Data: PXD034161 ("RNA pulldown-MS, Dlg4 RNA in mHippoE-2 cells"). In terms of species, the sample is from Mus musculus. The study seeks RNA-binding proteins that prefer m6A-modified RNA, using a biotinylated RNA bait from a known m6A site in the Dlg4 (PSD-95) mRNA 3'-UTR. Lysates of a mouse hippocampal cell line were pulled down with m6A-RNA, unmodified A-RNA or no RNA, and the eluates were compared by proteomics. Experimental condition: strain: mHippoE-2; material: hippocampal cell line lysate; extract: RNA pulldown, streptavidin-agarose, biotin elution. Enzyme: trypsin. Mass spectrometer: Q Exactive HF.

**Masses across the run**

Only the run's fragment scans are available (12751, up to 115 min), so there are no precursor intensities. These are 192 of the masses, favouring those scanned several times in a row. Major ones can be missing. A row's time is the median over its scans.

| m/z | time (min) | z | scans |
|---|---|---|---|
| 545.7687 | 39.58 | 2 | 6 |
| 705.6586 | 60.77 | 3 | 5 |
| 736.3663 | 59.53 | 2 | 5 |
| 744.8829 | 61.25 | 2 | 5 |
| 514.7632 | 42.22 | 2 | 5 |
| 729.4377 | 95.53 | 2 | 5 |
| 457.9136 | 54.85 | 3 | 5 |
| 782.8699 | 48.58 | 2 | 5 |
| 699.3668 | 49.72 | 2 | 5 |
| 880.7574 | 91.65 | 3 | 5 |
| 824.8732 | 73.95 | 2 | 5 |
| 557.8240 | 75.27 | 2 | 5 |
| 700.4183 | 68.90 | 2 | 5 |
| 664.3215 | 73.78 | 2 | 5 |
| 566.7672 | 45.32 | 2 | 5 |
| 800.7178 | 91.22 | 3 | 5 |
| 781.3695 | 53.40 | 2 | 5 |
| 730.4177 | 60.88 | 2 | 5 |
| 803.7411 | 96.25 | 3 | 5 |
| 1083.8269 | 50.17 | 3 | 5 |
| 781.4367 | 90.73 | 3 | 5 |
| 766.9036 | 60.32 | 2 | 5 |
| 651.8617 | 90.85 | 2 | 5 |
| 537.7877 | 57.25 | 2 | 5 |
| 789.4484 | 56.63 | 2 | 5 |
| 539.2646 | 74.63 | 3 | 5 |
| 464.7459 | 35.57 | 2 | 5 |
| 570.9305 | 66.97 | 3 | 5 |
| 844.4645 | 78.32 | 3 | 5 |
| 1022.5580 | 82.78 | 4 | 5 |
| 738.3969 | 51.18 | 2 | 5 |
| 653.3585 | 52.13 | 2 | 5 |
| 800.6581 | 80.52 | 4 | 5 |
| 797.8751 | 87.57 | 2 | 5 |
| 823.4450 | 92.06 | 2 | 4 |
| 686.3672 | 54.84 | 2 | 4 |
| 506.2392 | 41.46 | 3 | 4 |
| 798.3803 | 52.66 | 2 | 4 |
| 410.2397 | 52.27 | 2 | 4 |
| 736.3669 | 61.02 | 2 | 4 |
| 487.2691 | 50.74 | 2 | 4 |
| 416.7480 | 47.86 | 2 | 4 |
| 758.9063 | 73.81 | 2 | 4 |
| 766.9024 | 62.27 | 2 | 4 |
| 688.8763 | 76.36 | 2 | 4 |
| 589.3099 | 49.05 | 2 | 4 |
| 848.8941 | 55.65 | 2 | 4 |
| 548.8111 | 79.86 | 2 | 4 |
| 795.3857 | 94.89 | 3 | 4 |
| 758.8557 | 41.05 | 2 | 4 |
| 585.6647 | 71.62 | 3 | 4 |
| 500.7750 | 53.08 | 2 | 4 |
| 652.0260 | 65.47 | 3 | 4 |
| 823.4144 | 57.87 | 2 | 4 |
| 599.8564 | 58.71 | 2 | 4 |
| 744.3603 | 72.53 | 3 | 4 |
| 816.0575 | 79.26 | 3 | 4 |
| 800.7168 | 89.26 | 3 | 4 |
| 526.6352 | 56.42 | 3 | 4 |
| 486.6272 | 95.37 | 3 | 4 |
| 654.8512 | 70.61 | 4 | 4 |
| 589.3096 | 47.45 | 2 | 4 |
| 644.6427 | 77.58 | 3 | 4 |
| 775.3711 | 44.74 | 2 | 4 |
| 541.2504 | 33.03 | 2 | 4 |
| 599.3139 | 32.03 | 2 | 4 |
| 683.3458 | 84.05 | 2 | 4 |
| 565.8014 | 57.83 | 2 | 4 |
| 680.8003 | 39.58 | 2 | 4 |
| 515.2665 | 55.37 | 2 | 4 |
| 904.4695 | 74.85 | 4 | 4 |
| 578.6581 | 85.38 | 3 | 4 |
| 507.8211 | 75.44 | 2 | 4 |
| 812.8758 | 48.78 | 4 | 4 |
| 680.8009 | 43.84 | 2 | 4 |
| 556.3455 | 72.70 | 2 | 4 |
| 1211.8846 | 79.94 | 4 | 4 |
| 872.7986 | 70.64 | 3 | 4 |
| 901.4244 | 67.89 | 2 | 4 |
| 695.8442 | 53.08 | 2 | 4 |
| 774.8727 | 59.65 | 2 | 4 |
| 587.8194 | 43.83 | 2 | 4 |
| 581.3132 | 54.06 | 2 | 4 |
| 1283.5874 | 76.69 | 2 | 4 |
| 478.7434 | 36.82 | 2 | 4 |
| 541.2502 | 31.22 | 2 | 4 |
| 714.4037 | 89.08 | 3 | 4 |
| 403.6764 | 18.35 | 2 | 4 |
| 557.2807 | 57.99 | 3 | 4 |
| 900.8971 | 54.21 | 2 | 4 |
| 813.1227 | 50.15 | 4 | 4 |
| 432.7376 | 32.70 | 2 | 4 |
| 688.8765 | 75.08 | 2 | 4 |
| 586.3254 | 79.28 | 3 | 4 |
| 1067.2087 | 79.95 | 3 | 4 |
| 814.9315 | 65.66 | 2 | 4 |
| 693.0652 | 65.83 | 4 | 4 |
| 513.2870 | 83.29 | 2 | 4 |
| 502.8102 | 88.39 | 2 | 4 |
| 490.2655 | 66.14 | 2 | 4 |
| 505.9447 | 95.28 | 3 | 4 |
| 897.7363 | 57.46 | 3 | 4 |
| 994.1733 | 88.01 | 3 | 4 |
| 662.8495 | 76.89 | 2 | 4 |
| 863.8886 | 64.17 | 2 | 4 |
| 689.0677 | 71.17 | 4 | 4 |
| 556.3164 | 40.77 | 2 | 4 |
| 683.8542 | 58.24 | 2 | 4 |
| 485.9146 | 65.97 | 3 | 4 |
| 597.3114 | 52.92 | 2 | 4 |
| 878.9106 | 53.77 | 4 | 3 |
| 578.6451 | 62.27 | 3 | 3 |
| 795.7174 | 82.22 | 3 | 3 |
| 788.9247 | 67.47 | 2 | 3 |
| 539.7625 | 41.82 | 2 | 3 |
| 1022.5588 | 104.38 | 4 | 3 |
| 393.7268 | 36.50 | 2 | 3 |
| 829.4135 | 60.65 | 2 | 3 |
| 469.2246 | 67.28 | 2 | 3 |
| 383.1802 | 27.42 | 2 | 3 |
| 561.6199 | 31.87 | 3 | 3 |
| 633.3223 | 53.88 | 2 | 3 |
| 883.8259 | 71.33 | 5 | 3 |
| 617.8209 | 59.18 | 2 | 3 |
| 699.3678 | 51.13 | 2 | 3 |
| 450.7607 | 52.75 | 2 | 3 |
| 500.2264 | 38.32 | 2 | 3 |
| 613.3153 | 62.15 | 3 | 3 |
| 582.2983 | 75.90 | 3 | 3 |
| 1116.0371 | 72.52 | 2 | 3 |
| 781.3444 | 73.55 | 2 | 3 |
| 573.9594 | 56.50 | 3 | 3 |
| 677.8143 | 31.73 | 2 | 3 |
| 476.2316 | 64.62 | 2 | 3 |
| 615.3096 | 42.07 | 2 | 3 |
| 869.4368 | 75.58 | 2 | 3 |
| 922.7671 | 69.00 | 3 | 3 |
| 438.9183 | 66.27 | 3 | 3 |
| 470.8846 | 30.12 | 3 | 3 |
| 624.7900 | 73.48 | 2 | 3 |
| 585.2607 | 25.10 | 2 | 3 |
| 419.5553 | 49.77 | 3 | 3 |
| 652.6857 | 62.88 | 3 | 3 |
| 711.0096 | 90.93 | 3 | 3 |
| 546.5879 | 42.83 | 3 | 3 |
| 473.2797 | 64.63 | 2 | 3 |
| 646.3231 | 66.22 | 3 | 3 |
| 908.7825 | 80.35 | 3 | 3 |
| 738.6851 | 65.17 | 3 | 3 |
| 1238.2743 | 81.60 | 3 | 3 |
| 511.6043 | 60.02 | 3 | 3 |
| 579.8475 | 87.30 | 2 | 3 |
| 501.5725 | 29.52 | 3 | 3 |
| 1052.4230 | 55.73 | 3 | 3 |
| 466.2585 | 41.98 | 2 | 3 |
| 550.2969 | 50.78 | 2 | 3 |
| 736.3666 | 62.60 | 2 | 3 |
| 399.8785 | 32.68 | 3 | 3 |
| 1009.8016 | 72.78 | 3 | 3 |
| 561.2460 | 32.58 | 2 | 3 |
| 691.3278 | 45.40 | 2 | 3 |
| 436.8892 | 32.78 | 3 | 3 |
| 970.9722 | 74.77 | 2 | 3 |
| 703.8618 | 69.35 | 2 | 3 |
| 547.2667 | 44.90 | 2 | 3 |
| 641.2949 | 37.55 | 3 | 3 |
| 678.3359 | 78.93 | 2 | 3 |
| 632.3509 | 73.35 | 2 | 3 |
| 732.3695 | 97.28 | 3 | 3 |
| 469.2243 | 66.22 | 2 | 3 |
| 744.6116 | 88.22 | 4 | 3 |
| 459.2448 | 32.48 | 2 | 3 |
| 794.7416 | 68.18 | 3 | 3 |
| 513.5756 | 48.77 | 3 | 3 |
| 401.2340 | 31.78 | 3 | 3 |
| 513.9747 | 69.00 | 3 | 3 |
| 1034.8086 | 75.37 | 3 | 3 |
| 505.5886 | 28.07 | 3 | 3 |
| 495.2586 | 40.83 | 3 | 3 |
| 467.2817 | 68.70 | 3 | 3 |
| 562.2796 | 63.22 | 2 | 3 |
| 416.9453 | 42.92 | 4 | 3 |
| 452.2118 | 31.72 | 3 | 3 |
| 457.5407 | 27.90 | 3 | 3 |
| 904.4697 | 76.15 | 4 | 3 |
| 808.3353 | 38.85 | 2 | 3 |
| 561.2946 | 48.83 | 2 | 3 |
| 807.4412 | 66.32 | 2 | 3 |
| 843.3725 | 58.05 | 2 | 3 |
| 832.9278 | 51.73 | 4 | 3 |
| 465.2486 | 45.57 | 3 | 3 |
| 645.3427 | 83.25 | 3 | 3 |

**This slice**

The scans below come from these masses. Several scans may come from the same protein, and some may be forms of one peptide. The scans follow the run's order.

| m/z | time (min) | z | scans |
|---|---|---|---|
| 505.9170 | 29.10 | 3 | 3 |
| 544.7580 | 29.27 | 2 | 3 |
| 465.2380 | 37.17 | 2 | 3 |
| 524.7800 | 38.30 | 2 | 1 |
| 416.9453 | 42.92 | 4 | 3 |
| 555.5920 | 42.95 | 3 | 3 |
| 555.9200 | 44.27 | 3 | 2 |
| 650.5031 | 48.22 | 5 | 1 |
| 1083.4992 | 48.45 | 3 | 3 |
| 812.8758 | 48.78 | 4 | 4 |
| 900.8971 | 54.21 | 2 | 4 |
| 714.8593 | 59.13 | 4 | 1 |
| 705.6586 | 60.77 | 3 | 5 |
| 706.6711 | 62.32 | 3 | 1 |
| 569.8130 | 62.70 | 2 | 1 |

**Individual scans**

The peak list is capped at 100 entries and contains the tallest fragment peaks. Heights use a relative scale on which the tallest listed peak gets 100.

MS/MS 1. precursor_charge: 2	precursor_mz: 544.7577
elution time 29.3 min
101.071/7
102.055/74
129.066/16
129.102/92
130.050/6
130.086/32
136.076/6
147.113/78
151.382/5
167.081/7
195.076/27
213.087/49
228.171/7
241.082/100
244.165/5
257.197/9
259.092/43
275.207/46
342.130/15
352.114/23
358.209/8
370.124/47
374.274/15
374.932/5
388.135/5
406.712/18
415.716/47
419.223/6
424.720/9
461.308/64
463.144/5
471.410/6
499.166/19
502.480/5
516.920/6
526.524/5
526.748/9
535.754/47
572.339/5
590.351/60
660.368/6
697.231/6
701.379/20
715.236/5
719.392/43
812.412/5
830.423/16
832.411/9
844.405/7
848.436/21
Likeliest peptide: (-17.03)-QEEEESVKK
Confidence in the match: 0.99
Source protein: YTH domain-containing family protein 2 (Ythdf2, Q91YT7)
Fragment assignments: 101.071 [immonium Q] | 102.055 [immonium E] | 129.102 [y1-H2O] | 130.086 [y1-NH3] | 147.113 [y1] | 213.087 [a2] | 228.171 [VK internal] | 241.082 [b2] | 257.197 [y2-H2O] | 259.092 [EE internal] | 275.207 [y2] | 342.130 [a3] | 352.114 [b3-H2O] | 370.124 [b3] | 374.274 [y3] | 388.135 [EEE internal] | 415.716 [y7-H2O²⁺] | 424.720 [y7²⁺] | 461.308 [y4] | 499.166 [b4] | 535.754 [parent-H2O²⁺] | 572.339 [y5-H2O] | 590.351 [y5] | 697.231 [b6-H2O] | 701.379 [y6-H2O] | 715.236 [b6] | 719.392 [y6] | 830.423 [y7-H2O] | 848.436 [y7]

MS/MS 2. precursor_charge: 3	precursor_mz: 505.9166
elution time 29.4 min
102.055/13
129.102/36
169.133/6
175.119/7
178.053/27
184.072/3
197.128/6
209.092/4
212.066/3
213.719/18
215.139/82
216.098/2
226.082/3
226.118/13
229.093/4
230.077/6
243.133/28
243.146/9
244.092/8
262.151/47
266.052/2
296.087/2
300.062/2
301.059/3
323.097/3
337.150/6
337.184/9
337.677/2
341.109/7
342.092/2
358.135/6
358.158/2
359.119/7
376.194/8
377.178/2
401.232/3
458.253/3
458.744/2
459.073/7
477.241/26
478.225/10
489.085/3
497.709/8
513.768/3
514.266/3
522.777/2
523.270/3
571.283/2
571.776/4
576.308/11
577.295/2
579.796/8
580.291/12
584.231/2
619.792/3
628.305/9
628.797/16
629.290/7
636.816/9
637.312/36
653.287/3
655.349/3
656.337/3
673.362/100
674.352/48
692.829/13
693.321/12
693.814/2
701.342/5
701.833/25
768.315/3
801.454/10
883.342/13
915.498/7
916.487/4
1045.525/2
Likeliest peptide: LEN(+0.98)NENKPVTNSR
Confidence in the match: 0.75
Next best: LENNEN(+0.98)KPVTNSR (prob. 0.15); LENN(+0.98)ENKPVTNSR (prob. 0.05)
These differ only in where the modification sits.
Source protein: YTH domain-containing family protein 2 (Ythdf2, Q91YT7)
Fragment assignments for the first candidate: 102.055 [immonium E] | 169.133 [PV-CO internal] | 175.119 [y1] | 197.128 [PV internal] | 215.139 [a2] | 216.098 [TN internal] | 226.082 [NE-H2O internal] | 230.077 [N(+0.98)N internal] | 243.133 [b2] | 243.146 [NK internal] | 244.092 [NE internal] | 262.151 [y2] | 337.184 [y6²⁺] | 341.109 [EN(+0.98)N-H2O internal] | 358.135 [NEN internal] | 358.158 [b3] | 359.119 [EN(+0.98)N internal] | 376.194 [y3] | 401.232 [y7²⁺] | 458.253 [y8²⁺] | 477.241 [y4] | 513.768 [y9-H2O²⁺] | 514.266 [y9-NH3²⁺] | 522.777 [y9²⁺] | 571.283 [y10-NH3²⁺] | 576.308 [y5] | 579.796 [y10²⁺] | 628.305 [y11-H2O²⁺] | 628.797 [y11-NH3²⁺] | 637.312 [y11²⁺] | 655.349 [y6-H2O] | 656.337 [y6-NH3] | 673.362 [y6] | 692.829 [y12-H2O²⁺] | 693.321 [y12-NH3²⁺] | 701.833 [y12²⁺] | 801.454 [y7] | 915.498 [y8]

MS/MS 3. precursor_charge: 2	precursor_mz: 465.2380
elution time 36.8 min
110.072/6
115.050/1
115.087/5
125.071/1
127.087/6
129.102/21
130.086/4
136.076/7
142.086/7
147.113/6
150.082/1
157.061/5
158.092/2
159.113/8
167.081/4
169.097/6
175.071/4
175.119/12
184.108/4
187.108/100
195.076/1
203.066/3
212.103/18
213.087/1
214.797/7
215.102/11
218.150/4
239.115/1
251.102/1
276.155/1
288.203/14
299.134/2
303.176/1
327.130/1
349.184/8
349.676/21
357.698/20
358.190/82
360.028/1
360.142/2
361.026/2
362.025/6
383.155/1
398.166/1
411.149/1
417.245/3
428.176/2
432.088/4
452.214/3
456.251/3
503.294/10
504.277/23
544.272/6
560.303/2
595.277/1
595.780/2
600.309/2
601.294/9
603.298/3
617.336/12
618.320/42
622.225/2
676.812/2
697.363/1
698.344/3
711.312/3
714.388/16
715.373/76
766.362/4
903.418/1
Likeliest peptide: DVPNSQ(+0.98)LR
Confidence in the match: 0.98
Source protein: YTH domain-containing family protein 2 (Ythdf2, Q91YT7)
Fragment assignments: 158.092 [y1-NH3] | 175.119 [y1] | 184.108 [PN-CO internal] | 187.108 [a2] | 212.103 [PN internal] | 215.102 [b2] | 288.203 [y2] | 299.134 [PNS internal] | 349.184 [y6-H2O²⁺] | 349.676 [y6-NH3²⁺] | 358.190 [y6²⁺] | 417.245 [y3] | 428.176 [PNSQ(+0.98) internal] | 504.277 [y4] | 600.309 [y5-H2O] | 601.294 [y5-NH3] | 618.320 [y5] | 697.363 [y6-H2O] | 698.344 [y6-NH3] | 715.373 [y6]

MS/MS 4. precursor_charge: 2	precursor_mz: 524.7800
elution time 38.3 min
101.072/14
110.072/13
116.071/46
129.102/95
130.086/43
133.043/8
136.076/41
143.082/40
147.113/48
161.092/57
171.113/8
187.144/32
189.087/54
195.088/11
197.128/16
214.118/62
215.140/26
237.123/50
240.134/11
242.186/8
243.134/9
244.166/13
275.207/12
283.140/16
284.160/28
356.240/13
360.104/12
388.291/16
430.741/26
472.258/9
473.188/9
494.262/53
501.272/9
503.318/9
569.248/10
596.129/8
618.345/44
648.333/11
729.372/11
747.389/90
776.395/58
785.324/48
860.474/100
Likeliest peptide: STIEDDLKK
Confidence in the match: 0.99
Source protein: Signal-induced proliferation-associated 1-like protein 3 (Sipa1l3, G3X9J0)
Fragment assignments: 129.102 [y1-H2O] | 130.086 [y1-NH3] | 147.113 [y1] | 161.092 [a2] | 187.144 [TI-CO internal] | 189.087 [b2] | 197.128 [TI-H2O internal] | 215.140 [TI internal] | 242.186 [LK internal] | 243.134 [IE internal] | 275.207 [y2] | 284.160 [b3-H2O] | 360.104 [EDD internal] | 388.291 [y3] | 430.741 [y7²⁺] | 472.258 [y8-H2O²⁺] | 473.188 [IEDD internal] | 503.318 [y4] | 618.345 [y5] | 729.372 [y6-H2O] | 747.389 [y6] | 860.474 [y7]

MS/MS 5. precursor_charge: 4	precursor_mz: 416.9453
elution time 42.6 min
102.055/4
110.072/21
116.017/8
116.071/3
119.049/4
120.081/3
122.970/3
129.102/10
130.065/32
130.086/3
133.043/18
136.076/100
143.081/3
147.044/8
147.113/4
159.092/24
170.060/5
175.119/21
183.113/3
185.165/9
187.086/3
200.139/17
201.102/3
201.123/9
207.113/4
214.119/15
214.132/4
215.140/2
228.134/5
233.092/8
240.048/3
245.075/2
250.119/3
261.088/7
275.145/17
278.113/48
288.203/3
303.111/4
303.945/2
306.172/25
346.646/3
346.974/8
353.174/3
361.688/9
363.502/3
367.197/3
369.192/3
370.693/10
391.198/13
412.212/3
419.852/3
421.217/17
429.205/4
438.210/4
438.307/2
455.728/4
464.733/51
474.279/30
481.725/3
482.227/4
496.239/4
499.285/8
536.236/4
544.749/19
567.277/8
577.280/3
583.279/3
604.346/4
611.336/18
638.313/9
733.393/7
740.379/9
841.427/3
Likeliest peptide: YNIWC(+57.02)STEHGNKR
Confidence in the match: 0.99
Source protein: YTH domain-containing family protein 2 (Ythdf2, Q91YT7)
Fragment assignments: 102.055 [immonium E] | 110.072 [immonium H] | 133.043 [immonium C(cam)] | 136.076 [immonium Y] | 159.092 [immonium W] | 175.119 [y1] | 200.139 [NI-CO internal] | 228.134 [NI internal] | 250.119 [a2] | 261.088 [b2-NH3] | 278.113 [b2] | 306.172 [y5²⁺] | 361.688 [y6-H2O²⁺] | 363.502 [y9³⁺] | 370.693 [y6²⁺] | 391.198 [b3] | 412.212 [y7-H2O²⁺] | 421.217 [y7²⁺] | 455.728 [y8-H2O²⁺] | 464.733 [y8²⁺] | 474.279 [y4] | 536.236 [y9-NH3²⁺] | 544.749 [y9²⁺] | 577.280 [b4] | 611.336 [y5] | 740.379 [y6] | 841.427 [y7]

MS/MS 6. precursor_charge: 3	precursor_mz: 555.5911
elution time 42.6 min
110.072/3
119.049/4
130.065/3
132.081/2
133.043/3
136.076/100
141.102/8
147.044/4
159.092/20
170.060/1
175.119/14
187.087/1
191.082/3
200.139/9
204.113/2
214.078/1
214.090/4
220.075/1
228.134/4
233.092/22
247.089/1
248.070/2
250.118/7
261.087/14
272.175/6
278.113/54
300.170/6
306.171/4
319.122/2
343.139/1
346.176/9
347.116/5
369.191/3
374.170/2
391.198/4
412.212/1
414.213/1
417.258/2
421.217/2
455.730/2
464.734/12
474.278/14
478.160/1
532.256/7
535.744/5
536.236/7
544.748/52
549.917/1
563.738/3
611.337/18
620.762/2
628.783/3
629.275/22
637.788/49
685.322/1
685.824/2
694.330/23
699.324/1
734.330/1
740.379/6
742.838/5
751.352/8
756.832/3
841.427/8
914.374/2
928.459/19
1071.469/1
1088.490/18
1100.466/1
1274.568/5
The same neutral mass as scan 5, at another charge and at about the same time. Shared peaks include that scan's y4, y5, y5²⁺, y6, y7, y7²⁺, y8²⁺ and y9²⁺.
Likeliest peptide: YNIWC(+57.02)STEHGNKR
Confidence in the match: 0.99
Source protein: YTH domain-containing family protein 2 (Ythdf2, Q91YT7)
Fragment assignments: 110.072 [immonium H] | 133.043 [immonium C(cam)] | 136.076 [immonium Y] | 159.092 [immonium W] | 175.119 [y1] | 200.139 [NI-CO internal] | 220.075 [C(+57.02)S-CO internal] | 228.134 [NI internal] | 248.070 [C(+57.02)S internal] | 250.118 [a2] | 261.087 [b2-NH3] | 272.175 [IW-CO internal] | 278.113 [b2] | 300.170 [IW internal] | 306.171 [y5²⁺] | 319.122 [WC(+57.02)-CO internal] | 347.116 [WC(+57.02) internal] | 374.170 [b3-NH3] | 391.198 [b3] | 412.212 [y7-H2O²⁺] | 414.213 [NIW internal] | 417.258 [y3] | 421.217 [y7²⁺] | 455.730 [y8-H2O²⁺] | 464.734 [y8²⁺] | 474.278 [y4] | 478.160 [C(+57.02)STE internal] | 535.744 [y9-H2O²⁺] | 536.236 [y9-NH3²⁺] | 544.748 [y9²⁺] | 549.917 [parent-NH3³⁺] | 611.337 [y5] | 628.783 [y10-H2O²⁺] | 629.275 [y10-NH3²⁺] | 637.788 [y10²⁺] | 685.322 [y11-H2O²⁺] | 685.824 [y11-H2O²⁺ M+1] | 694.330 [y11²⁺] | 740.379 [y6] | 742.838 [y12-NH3²⁺] | 751.352 [y12²⁺] | 841.427 [y7] | 928.459 [y8] | 1071.469 [y9-NH3] | 1088.490 [y9] | 1274.568 [y10]

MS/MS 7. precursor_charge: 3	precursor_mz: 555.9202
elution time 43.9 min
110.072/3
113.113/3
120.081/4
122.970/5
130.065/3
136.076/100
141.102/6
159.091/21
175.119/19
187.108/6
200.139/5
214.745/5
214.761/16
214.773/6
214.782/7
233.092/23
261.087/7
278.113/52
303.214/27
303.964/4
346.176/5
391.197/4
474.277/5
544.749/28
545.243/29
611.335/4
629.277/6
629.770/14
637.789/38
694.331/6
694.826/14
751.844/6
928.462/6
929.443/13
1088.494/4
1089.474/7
Likeliest peptide: YN(+0.98)IWC(+57.02)STEHGNKR
Confidence in the match: 0.15
Next best: YNIWC(+57.02)STEHGNKR with an M+1 precursor (prob. 0.10); YNIWC(+57.02)STEHGN(+0.98)KR (prob. 0.10)
Source protein: YTH domain-containing family protein 2 (Ythdf2, Q91YT7), if the peptide is right
Fragment assignments for the first candidate: 110.072 [immonium H] | 136.076 [immonium Y] | 159.091 [immonium W] | 175.119 [y1] | 261.087 [b2-H2O] | 303.214 [y2] | 474.277 [y4] | 544.749 [y9²⁺] | 611.335 [y5] | 629.277 [y10-NH3²⁺] | 637.789 [y10²⁺] | 694.331 [y11²⁺] | 751.844 [y12²⁺] | 928.462 [y8] | 1088.494 [y9]

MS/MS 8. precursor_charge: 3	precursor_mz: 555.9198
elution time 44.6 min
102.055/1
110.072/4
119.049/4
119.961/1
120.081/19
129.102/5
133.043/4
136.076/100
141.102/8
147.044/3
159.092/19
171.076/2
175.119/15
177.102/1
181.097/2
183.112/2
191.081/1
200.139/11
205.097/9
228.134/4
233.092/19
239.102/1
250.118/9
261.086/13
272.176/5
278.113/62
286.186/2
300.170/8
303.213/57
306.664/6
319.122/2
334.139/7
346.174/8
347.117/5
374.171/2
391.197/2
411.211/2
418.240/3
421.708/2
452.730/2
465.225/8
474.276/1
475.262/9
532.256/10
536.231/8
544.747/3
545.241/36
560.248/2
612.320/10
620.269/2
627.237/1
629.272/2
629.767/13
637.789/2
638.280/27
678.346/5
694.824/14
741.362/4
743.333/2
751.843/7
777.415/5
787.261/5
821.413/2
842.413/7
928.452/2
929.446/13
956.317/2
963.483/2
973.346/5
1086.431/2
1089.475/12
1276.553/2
Relative to scan 5, this peptide measures about 0.99 Da heavier. Shared peaks include that scan's b2, b3 and y1. Shifted by that mass, divided by the ion's charge: scan 5's y4 to 475.262, y5 to 612.320, y5²⁺ to 306.664, y6 to 741.362, y7 to 842.413.
Likeliest peptide: YNIWC(+57.02)STEHGN(+0.98)KR
Confidence in the match: 0.99
Source protein: YTH domain-containing family protein 2 (Ythdf2, Q91YT7)
Fragment assignments: 102.055 [immonium E] | 110.072 [immonium H] | 133.043 [immonium C(cam)] | 136.076 [immonium Y] | 159.092 [immonium W] | 175.119 [y1] | 200.139 [NI-CO internal] | 228.134 [NI internal] | 250.118 [a2] | 261.086 [b2-NH3] | 272.176 [IW-CO internal] | 278.113 [b2] | 286.186 [y2-NH3] | 300.170 [IW internal] | 303.213 [y2] | 306.664 [y5²⁺] | 319.122 [WC(+57.02)-CO internal] | 347.117 [WC(+57.02) internal] | 374.171 [b3-NH3] | 391.197 [b3] | 418.240 [y3] | 421.708 [y7²⁺] | 465.225 [y8²⁺] | 475.262 [y4] | 536.231 [y9-H2O²⁺] | 545.241 [y9²⁺] | 560.248 [b4-NH3] | 612.320 [y5] | 629.272 [y10-H2O²⁺] | 629.767 [y10-NH3²⁺] | 638.280 [y10²⁺] | 694.824 [y11²⁺] | 741.362 [y6] | 743.333 [y12-NH3²⁺] | 751.843 [y12²⁺] | 842.413 [y7] | 929.446 [y8] | 1089.475 [y9]

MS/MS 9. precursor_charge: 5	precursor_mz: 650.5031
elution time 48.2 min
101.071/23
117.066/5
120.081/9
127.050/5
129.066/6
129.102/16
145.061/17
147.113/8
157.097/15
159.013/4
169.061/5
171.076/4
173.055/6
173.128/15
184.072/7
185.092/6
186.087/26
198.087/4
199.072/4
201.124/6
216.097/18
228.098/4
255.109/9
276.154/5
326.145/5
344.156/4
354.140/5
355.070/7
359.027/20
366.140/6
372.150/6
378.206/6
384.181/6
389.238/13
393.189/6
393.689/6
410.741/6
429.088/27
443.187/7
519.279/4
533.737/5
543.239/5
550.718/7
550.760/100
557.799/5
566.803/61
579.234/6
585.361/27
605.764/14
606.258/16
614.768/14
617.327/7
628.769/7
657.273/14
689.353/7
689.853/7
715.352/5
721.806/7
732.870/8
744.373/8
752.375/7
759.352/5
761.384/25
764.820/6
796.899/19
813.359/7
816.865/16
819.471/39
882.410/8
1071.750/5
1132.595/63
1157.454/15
Likeliest peptide: GSGFGHNGVDGN(+0.98)GVGQSQAGSGSTPSEPHPVLEK
Confidence in the match: 0.90
Source protein: YTH domain-containing family protein 2 (Ythdf2, Q91YT7)
Fragment assignments: 101.071 [immonium Q] | 117.066 [a2] | 120.081 [immonium F] | 127.050 [b2-H2O] | 129.066 [AG internal] | 129.102 [y1-H2O] | 145.061 [b2] | 147.113 [y1] | 157.097 [GV internal] | 173.055 [DG internal] | 184.072 [b3-H2O] | 185.092 [PS internal] | 186.087 [GQ internal] | 198.087 [QS-H2O internal] | 216.097 [QS internal] | 276.154 [y2] | 326.145 [QSQ-H2O internal] | 344.156 [QSQ internal] | 378.206 [y10³⁺] | 389.238 [y3] | 550.718 [b12²⁺] | 557.799 [y10-H2O²⁺] | 566.803 [y10²⁺] | 579.234 [b13²⁺] | 585.361 [y5] | 617.327 [y11²⁺] | 628.769 [b14²⁺] | 657.273 [b7] | 689.353 [y13²⁺] | 689.853 [y13²⁺ M+1] | 732.870 [y14²⁺] | 752.375 [y15-H2O²⁺] | 761.384 [y15²⁺] | 764.820 [b17²⁺] | 796.899 [y16²⁺] | 813.359 [b9] | 819.471 [y7] | 1132.595 [y10] | 1157.454 [b13]

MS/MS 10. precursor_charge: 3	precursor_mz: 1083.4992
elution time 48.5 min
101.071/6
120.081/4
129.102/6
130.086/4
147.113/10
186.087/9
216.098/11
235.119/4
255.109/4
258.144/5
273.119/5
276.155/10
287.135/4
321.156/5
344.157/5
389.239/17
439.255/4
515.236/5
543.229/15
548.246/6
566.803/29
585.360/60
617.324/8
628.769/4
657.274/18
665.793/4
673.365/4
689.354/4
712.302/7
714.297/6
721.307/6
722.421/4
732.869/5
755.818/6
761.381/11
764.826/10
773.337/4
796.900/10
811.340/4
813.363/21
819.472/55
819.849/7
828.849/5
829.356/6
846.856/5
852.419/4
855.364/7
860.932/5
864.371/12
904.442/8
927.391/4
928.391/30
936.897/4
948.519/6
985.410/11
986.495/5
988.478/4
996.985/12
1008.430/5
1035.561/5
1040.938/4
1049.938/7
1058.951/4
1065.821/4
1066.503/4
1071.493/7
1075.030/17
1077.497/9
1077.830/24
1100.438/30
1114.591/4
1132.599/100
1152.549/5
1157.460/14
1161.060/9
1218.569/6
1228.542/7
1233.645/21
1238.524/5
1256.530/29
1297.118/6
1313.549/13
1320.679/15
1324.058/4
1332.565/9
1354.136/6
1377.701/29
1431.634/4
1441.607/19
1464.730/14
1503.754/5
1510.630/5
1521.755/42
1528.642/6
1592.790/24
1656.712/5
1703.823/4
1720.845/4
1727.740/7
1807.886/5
The same neutral mass as scan 9, in a different charge state and at about the same time. Shared peaks include that scan's y7, y10, y10²⁺, y11²⁺, y13²⁺, y14²⁺, y15²⁺ and y16²⁺.
Likeliest peptide: GSGFGHNGVDGN(+0.98)GVGQSQAGSGSTPSEPHPVLEK
Confidence in the match: 0.99
Source protein: YTH domain-containing family protein 2 (Ythdf2, Q91YT7)
Fragment assignments: 101.071 [immonium Q] | 120.081 [immonium F] | 129.102 [y1-H2O] | 130.086 [y1-NH3] | 147.113 [y1] | 186.087 [GQ internal] | 216.098 [QS internal] | 235.119 [PH internal] | 255.109 [GQS-H2O internal] | 258.144 [y2-H2O] | 273.119 [GQS internal] | 276.155 [y2] | 287.135 [SQA internal] | 344.157 [QSQ internal] | 389.239 [y3] | 439.255 [PVLE internal] | 515.236 [a6] | 543.229 [b6] | 548.246 [PSEPH internal] | 566.803 [y10²⁺] | 585.360 [y5] | 617.324 [y11²⁺] | 628.769 [b14²⁺] | 657.274 [b7] | 673.365 [PHPVLE internal] | 689.354 [y13²⁺] | 712.302 [b16-H2O²⁺] | 714.297 [b8] | 721.307 [b16²⁺] | 722.421 [y6] | 732.869 [y14²⁺] | 755.818 [b17-H2O²⁺] | 761.381 [y15²⁺] | 764.826 [b17²⁺] | 796.900 [y16²⁺] | 813.363 [b9] | 819.472 [y7] | 819.849 [b18-H2O²⁺] | 828.849 [b18²⁺] | 829.356 [b18²⁺ M+1] | 852.419 [y17-NH3²⁺] | 855.364 [b19-H2O²⁺] | 860.932 [y17²⁺] | 864.371 [b19²⁺] | 904.442 [y18²⁺] | 927.391 [b21-H2O²⁺] | 928.391 [b10] | 948.519 [y8] | 985.410 [b11] | 988.478 [y20-NH3²⁺] | 996.985 [y20²⁺] | 1008.430 [b23²⁺] | 1049.938 [b24-H2O²⁺] | 1058.951 [b24²⁺] | 1075.030 [y22²⁺] | 1077.497 [parent-H2O³⁺] | 1077.830 [parent-NH3³⁺] | 1100.438 [b12] | 1114.591 [y10-H2O] | 1132.599 [y10] | 1152.549 [y24-NH3²⁺] | 1157.460 [b13] | 1161.060 [y24²⁺] | 1218.569 [y25²⁺] | 1228.542 [a14] | 1233.645 [y11] | 1238.524 [b14-H2O] | 1256.530 [b14] | 1313.549 [b15] | 1320.679 [y12] | 1324.058 [b29-NH3²⁺] | 1332.565 [b29²⁺] | 1377.701 [y13] | 1441.607 [b16] | 1464.730 [y14] | 1503.754 [y15-H2O] | 1510.630 [b17-H2O] | 1521.755 [y15] | 1528.642 [b17] | 1592.790 [y16] | 1656.712 [b18] | 1703.823 [y17-NH3] | 1720.845 [y17] | 1727.740 [b19] | 1807.886 [y18]

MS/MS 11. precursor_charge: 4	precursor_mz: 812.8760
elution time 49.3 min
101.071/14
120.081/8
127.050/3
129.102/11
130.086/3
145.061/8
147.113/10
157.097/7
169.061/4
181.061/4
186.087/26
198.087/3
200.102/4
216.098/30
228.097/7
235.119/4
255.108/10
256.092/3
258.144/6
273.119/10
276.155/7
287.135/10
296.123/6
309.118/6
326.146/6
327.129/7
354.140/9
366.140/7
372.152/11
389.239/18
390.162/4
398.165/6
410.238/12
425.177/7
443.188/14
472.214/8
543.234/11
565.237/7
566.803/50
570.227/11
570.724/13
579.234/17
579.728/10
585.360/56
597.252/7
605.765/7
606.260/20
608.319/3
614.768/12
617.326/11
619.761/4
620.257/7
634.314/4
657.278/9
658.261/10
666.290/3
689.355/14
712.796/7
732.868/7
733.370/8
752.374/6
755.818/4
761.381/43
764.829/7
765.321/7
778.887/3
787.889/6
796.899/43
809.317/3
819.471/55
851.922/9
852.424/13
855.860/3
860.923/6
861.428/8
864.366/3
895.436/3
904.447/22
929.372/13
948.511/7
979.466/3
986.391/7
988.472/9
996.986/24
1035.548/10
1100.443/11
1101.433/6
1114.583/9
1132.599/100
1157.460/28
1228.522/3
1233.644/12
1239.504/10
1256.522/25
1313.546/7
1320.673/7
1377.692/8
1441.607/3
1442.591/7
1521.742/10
Same neutral mass as scan 10, at another charge. A modification may sit on another residue here, which would move the fragments between the two sites. The peaks in common include scan 10's y13²⁺, y14²⁺, y15, y15²⁺, y16²⁺, y17²⁺, y18²⁺ and y20²⁺.
Likeliest peptide: GSGFGHN(+0.98)GVDGNGVGQSQAGSGSTPSEPHPVLEK
Confidence in the match: 0.98
Source protein: YTH domain-containing family protein 2 (Ythdf2, Q91YT7)
Fragment assignments: 101.071 [immonium Q] | 120.081 [immonium F] | 127.050 [b2-H2O] | 129.102 [y1-H2O] | 130.086 [y1-NH3] | 145.061 [b2] | 147.113 [y1] | 157.097 [GV internal] | 186.087 [GQ internal] | 198.087 [QS-H2O internal] | 200.102 [QA internal] | 216.098 [QS internal] | 235.119 [PH internal] | 255.108 [GQS-H2O internal] | 258.144 [y2-H2O] | 273.119 [GQS internal] | 276.155 [y2] | 287.135 [SQA internal] | 389.239 [y3] | 410.238 [y7²⁺] | 543.234 [b6] | 566.803 [y10²⁺] | 570.227 [b13-H2O²⁺] | 570.724 [b13-NH3²⁺] | 579.234 [b13²⁺] | 585.360 [y5] | 608.319 [y11-H2O²⁺] | 617.326 [y11²⁺] | 619.761 [b14-H2O²⁺] | 620.257 [b14-NH3²⁺] | 657.278 [b15²⁺] | 658.261 [b7] | 689.355 [y13²⁺] | 712.796 [b16-NH3²⁺] | 732.868 [y14²⁺] | 733.370 [y14²⁺ M+1] | 752.374 [y15-H2O²⁺] | 755.818 [b17-H2O²⁺] | 761.381 [y15²⁺] | 764.829 [b17²⁺] | 787.889 [y16-H2O²⁺] | 796.899 [y16²⁺] | 819.471 [y7] | 851.922 [y17-H2O²⁺] | 852.424 [y17-NH3²⁺] | 855.860 [b19-NH3²⁺] | 860.923 [y17²⁺] | 861.428 [y17²⁺ M+1] | 864.366 [b19²⁺] | 895.436 [y18-H2O²⁺] | 904.447 [y18²⁺] | 929.372 [b10] | 948.511 [y8] | 986.391 [b11] | 988.472 [y20-NH3²⁺] | 996.986 [y20²⁺] | 1035.548 [y9] | 1100.443 [b12] | 1114.583 [y10-H2O] | 1132.599 [y10] | 1157.460 [b13] | 1233.644 [y11] | 1239.504 [b14-NH3] | 1256.522 [b14] | 1313.546 [b15] | 1320.673 [y12] | 1377.692 [y13] | 1441.607 [b16] | 1521.742 [y15]

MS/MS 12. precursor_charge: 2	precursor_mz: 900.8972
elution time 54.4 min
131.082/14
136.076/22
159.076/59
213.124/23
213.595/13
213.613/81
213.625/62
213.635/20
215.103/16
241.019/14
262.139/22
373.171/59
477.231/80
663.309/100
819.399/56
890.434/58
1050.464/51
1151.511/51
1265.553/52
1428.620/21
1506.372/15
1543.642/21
Likeliest peptide: SAVDYNTC(+57.02)AGVWSQDK
Confidence in the match: 0.99
Source protein: YTH domain-containing family protein 2 (Ythdf2, Q91YT7)
Fragment assignments: 131.082 [a2] | 136.076 [immonium Y] | 159.076 [b2] | 215.103 [VD internal] | 262.139 [y2] | 373.171 [b4] | 477.231 [y4] | 663.309 [y5] | 819.399 [y7] | 890.434 [y8] | 1050.464 [y9] | 1151.511 [y10] | 1265.553 [y11] | 1428.620 [y12] | 1543.642 [y13]

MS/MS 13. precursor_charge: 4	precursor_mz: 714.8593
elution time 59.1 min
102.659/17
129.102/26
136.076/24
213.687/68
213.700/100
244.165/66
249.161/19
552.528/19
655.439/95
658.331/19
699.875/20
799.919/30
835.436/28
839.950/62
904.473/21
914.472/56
Likeliest peptide: VSKDEVQNEGTAAESDSPLKEDGLLPK
Confidence in the match: 0.60
Source protein: Cell cycle and apoptosis regulator protein 2 (Ccar2, Q8VDP4), if the peptide is right
Fragment assignments: 129.102 [y1-H2O] | 244.165 [y2] | 658.331 [b6] | 699.875 [y13²⁺] | 799.919 [y15²⁺] | 835.436 [y16²⁺] | 914.472 [y18²⁺]

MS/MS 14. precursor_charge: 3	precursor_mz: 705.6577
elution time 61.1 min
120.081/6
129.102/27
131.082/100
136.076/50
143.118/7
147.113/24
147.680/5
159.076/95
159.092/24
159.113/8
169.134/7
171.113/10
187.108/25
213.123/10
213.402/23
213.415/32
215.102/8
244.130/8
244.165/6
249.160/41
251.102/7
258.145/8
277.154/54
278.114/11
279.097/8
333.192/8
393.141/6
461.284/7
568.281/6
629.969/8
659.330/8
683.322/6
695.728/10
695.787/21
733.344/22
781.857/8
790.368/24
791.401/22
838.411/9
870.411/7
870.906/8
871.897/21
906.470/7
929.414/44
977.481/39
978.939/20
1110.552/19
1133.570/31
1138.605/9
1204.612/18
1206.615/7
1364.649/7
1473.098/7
Relative to scan 12, this peptide measures about 314.17 Da heavier. Recurring here: scan 12's b2. Shifted by that mass: that scan's y4 to 791.401 (y6 here), y5 to 977.481 (y7 here), y7 to 1133.570 (y9 here), y8 to 1204.612 (y10 here), y9 to 1364.649 (y11 here).
Likeliest peptide: SAVDYNTC(+57.02)AGVWSQDKWK
Confidence in the match: 0.99
Source protein: YTH domain-containing family protein 2 (Ythdf2, Q91YT7)
Fragment assignments: 129.102 [y1-H2O] | 131.082 [a2] | 136.076 [immonium Y] | 143.118 [AV-CO internal] | 147.113 [y1] | 159.076 [b2] | 159.092 [immonium W] | 171.113 [AV internal] | 187.108 [VD-CO internal] | 215.102 [VD internal] | 244.130 [DK internal] | 251.102 [DY-CO internal] | 258.145 [b3] | 278.114 [YN internal] | 279.097 [DY internal] | 333.192 [y2] | 393.141 [DYN internal] | 461.284 [y3] | 733.344 [y12²⁺] | 781.857 [y13-NH3²⁺] | 790.368 [y13²⁺] | 791.401 [y6] | 871.897 [y14²⁺] | 929.414 [y15²⁺] | 977.481 [y7] | 978.939 [y16²⁺] | 1133.570 [y9] | 1204.612 [y10] | 1364.649 [y11]

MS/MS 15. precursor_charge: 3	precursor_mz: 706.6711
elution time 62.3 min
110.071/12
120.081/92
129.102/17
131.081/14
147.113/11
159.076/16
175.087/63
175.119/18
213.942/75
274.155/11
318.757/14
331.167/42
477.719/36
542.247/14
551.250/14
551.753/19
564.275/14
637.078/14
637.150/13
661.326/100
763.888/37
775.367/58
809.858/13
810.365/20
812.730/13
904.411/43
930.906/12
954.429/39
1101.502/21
Likeliest peptide: TPGFHTPSEFLENPSQSSR
Confidence in the match: 0.90
Source protein: Methyltransferase-like protein 25B (Mettl25b, Q8BZG5)
Fragment assignments: 110.071 [immonium H] | 120.081 [immonium F] | 175.119 [y1] | 331.167 [y6²⁺] | 477.719 [b9²⁺] | 542.247 [b10-H2O²⁺] | 551.250 [b10²⁺] | 551.753 [b10²⁺ M+1] | 564.275 [y5] | 661.326 [y6] | 775.367 [y7] | 904.411 [y8] | 954.429 [b9] | 1101.502 [b10]

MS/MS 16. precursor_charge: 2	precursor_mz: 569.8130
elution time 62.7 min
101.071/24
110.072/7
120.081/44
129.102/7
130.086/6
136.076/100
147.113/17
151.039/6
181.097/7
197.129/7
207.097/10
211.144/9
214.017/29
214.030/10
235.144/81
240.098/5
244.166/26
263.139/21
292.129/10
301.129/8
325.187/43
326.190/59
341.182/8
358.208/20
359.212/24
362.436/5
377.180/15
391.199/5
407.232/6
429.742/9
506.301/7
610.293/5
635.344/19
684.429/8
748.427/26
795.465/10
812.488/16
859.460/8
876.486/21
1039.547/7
Likeliest peptide: VYQLEVM(+15.99)LK
Confidence in the match: 0.99
Source protein: Signal-induced proliferation-associated 1-like protein 3 (Sipa1l3, G3X9J0)
Fragment assignments: 101.071 [immonium Q] | 129.102 [y1-H2O] | 130.086 [y1-NH3] | 136.076 [immonium Y] | 147.113 [y1] | 235.144 [a2] | 263.139 [b2] | 292.129 [YQ internal] | 391.199 [b3] | 407.232 [y3] | 429.742 [y7-H2O²⁺] | 506.301 [y4] | 635.344 [y5] | 684.429 [y6-CH4SO] | 748.427 [y6] | 812.488 [y7-CH4SO] | 859.460 [y7-NH3] | 876.486 [y7] | 1039.547 [y8]

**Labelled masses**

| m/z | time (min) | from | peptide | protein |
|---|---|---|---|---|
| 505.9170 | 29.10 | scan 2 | LEN(+0.98)NENKPVTNSR (site uncertain) | Ythdf2 |
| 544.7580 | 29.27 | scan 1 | (-17.03)-QEEEESVKK | Ythdf2 |
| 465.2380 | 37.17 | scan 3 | DVPNSQ(+0.98)LR | Ythdf2 |
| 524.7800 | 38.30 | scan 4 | STIEDDLKK | Sipa1l3 |
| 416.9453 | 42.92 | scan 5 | YNIWC(+57.02)STEHGNKR | Ythdf2 |
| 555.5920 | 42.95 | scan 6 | YNIWC(+57.02)STEHGNKR | Ythdf2 |
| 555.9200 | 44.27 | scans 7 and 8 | YNIWC(+57.02)STEHGN(+0.98)KR | Ythdf2 |
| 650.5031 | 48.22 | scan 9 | GSGFGHNGVDGN(+0.98)GVGQSQAGSGSTPSEPHPVLEK | Ythdf2 |
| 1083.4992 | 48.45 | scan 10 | GSGFGHNGVDGN(+0.98)GVGQSQAGSGSTPSEPHPVLEK | Ythdf2 |
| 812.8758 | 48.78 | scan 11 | GSGFGHN(+0.98)GVDGNGVGQSQAGSGSTPSEPHPVLEK | Ythdf2 |
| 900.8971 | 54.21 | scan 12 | SAVDYNTC(+57.02)AGVWSQDK | Ythdf2 |
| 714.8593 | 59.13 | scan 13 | VSKDEVQNEGTAAESDSPLKEDGLLPK (uncertain) | Ccar2, if the peptide is right |
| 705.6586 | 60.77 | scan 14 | SAVDYNTC(+57.02)AGVWSQDKWK | Ythdf2 |
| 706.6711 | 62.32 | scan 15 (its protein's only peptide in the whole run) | TPGFHTPSEFLENPSQSSR | Mettl25b (rests on one peptide) |
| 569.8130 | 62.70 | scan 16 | VYQLEVM(+15.99)LK | Sipa1l3 |

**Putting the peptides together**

- Scans 1, 2, 3, 5, 6, 8, 9, 10, 11, 12 and 14: 7 peptides of YTH domain-containing family protein 2 (Ythdf2, Q91YT7). These scans cover residues 358-391, 429-441, 475-492, 504-511, 515-527 and 564-572 of its 579 residues. Scan 7 may belong here too.
- Scans 4 and 16: 2 peptides of Signal-induced proliferation-associated 1-like protein 3 (Sipa1l3, G3X9J0). These scans cover residues 1502-1510 and 1713-1721 of its 1776 residues.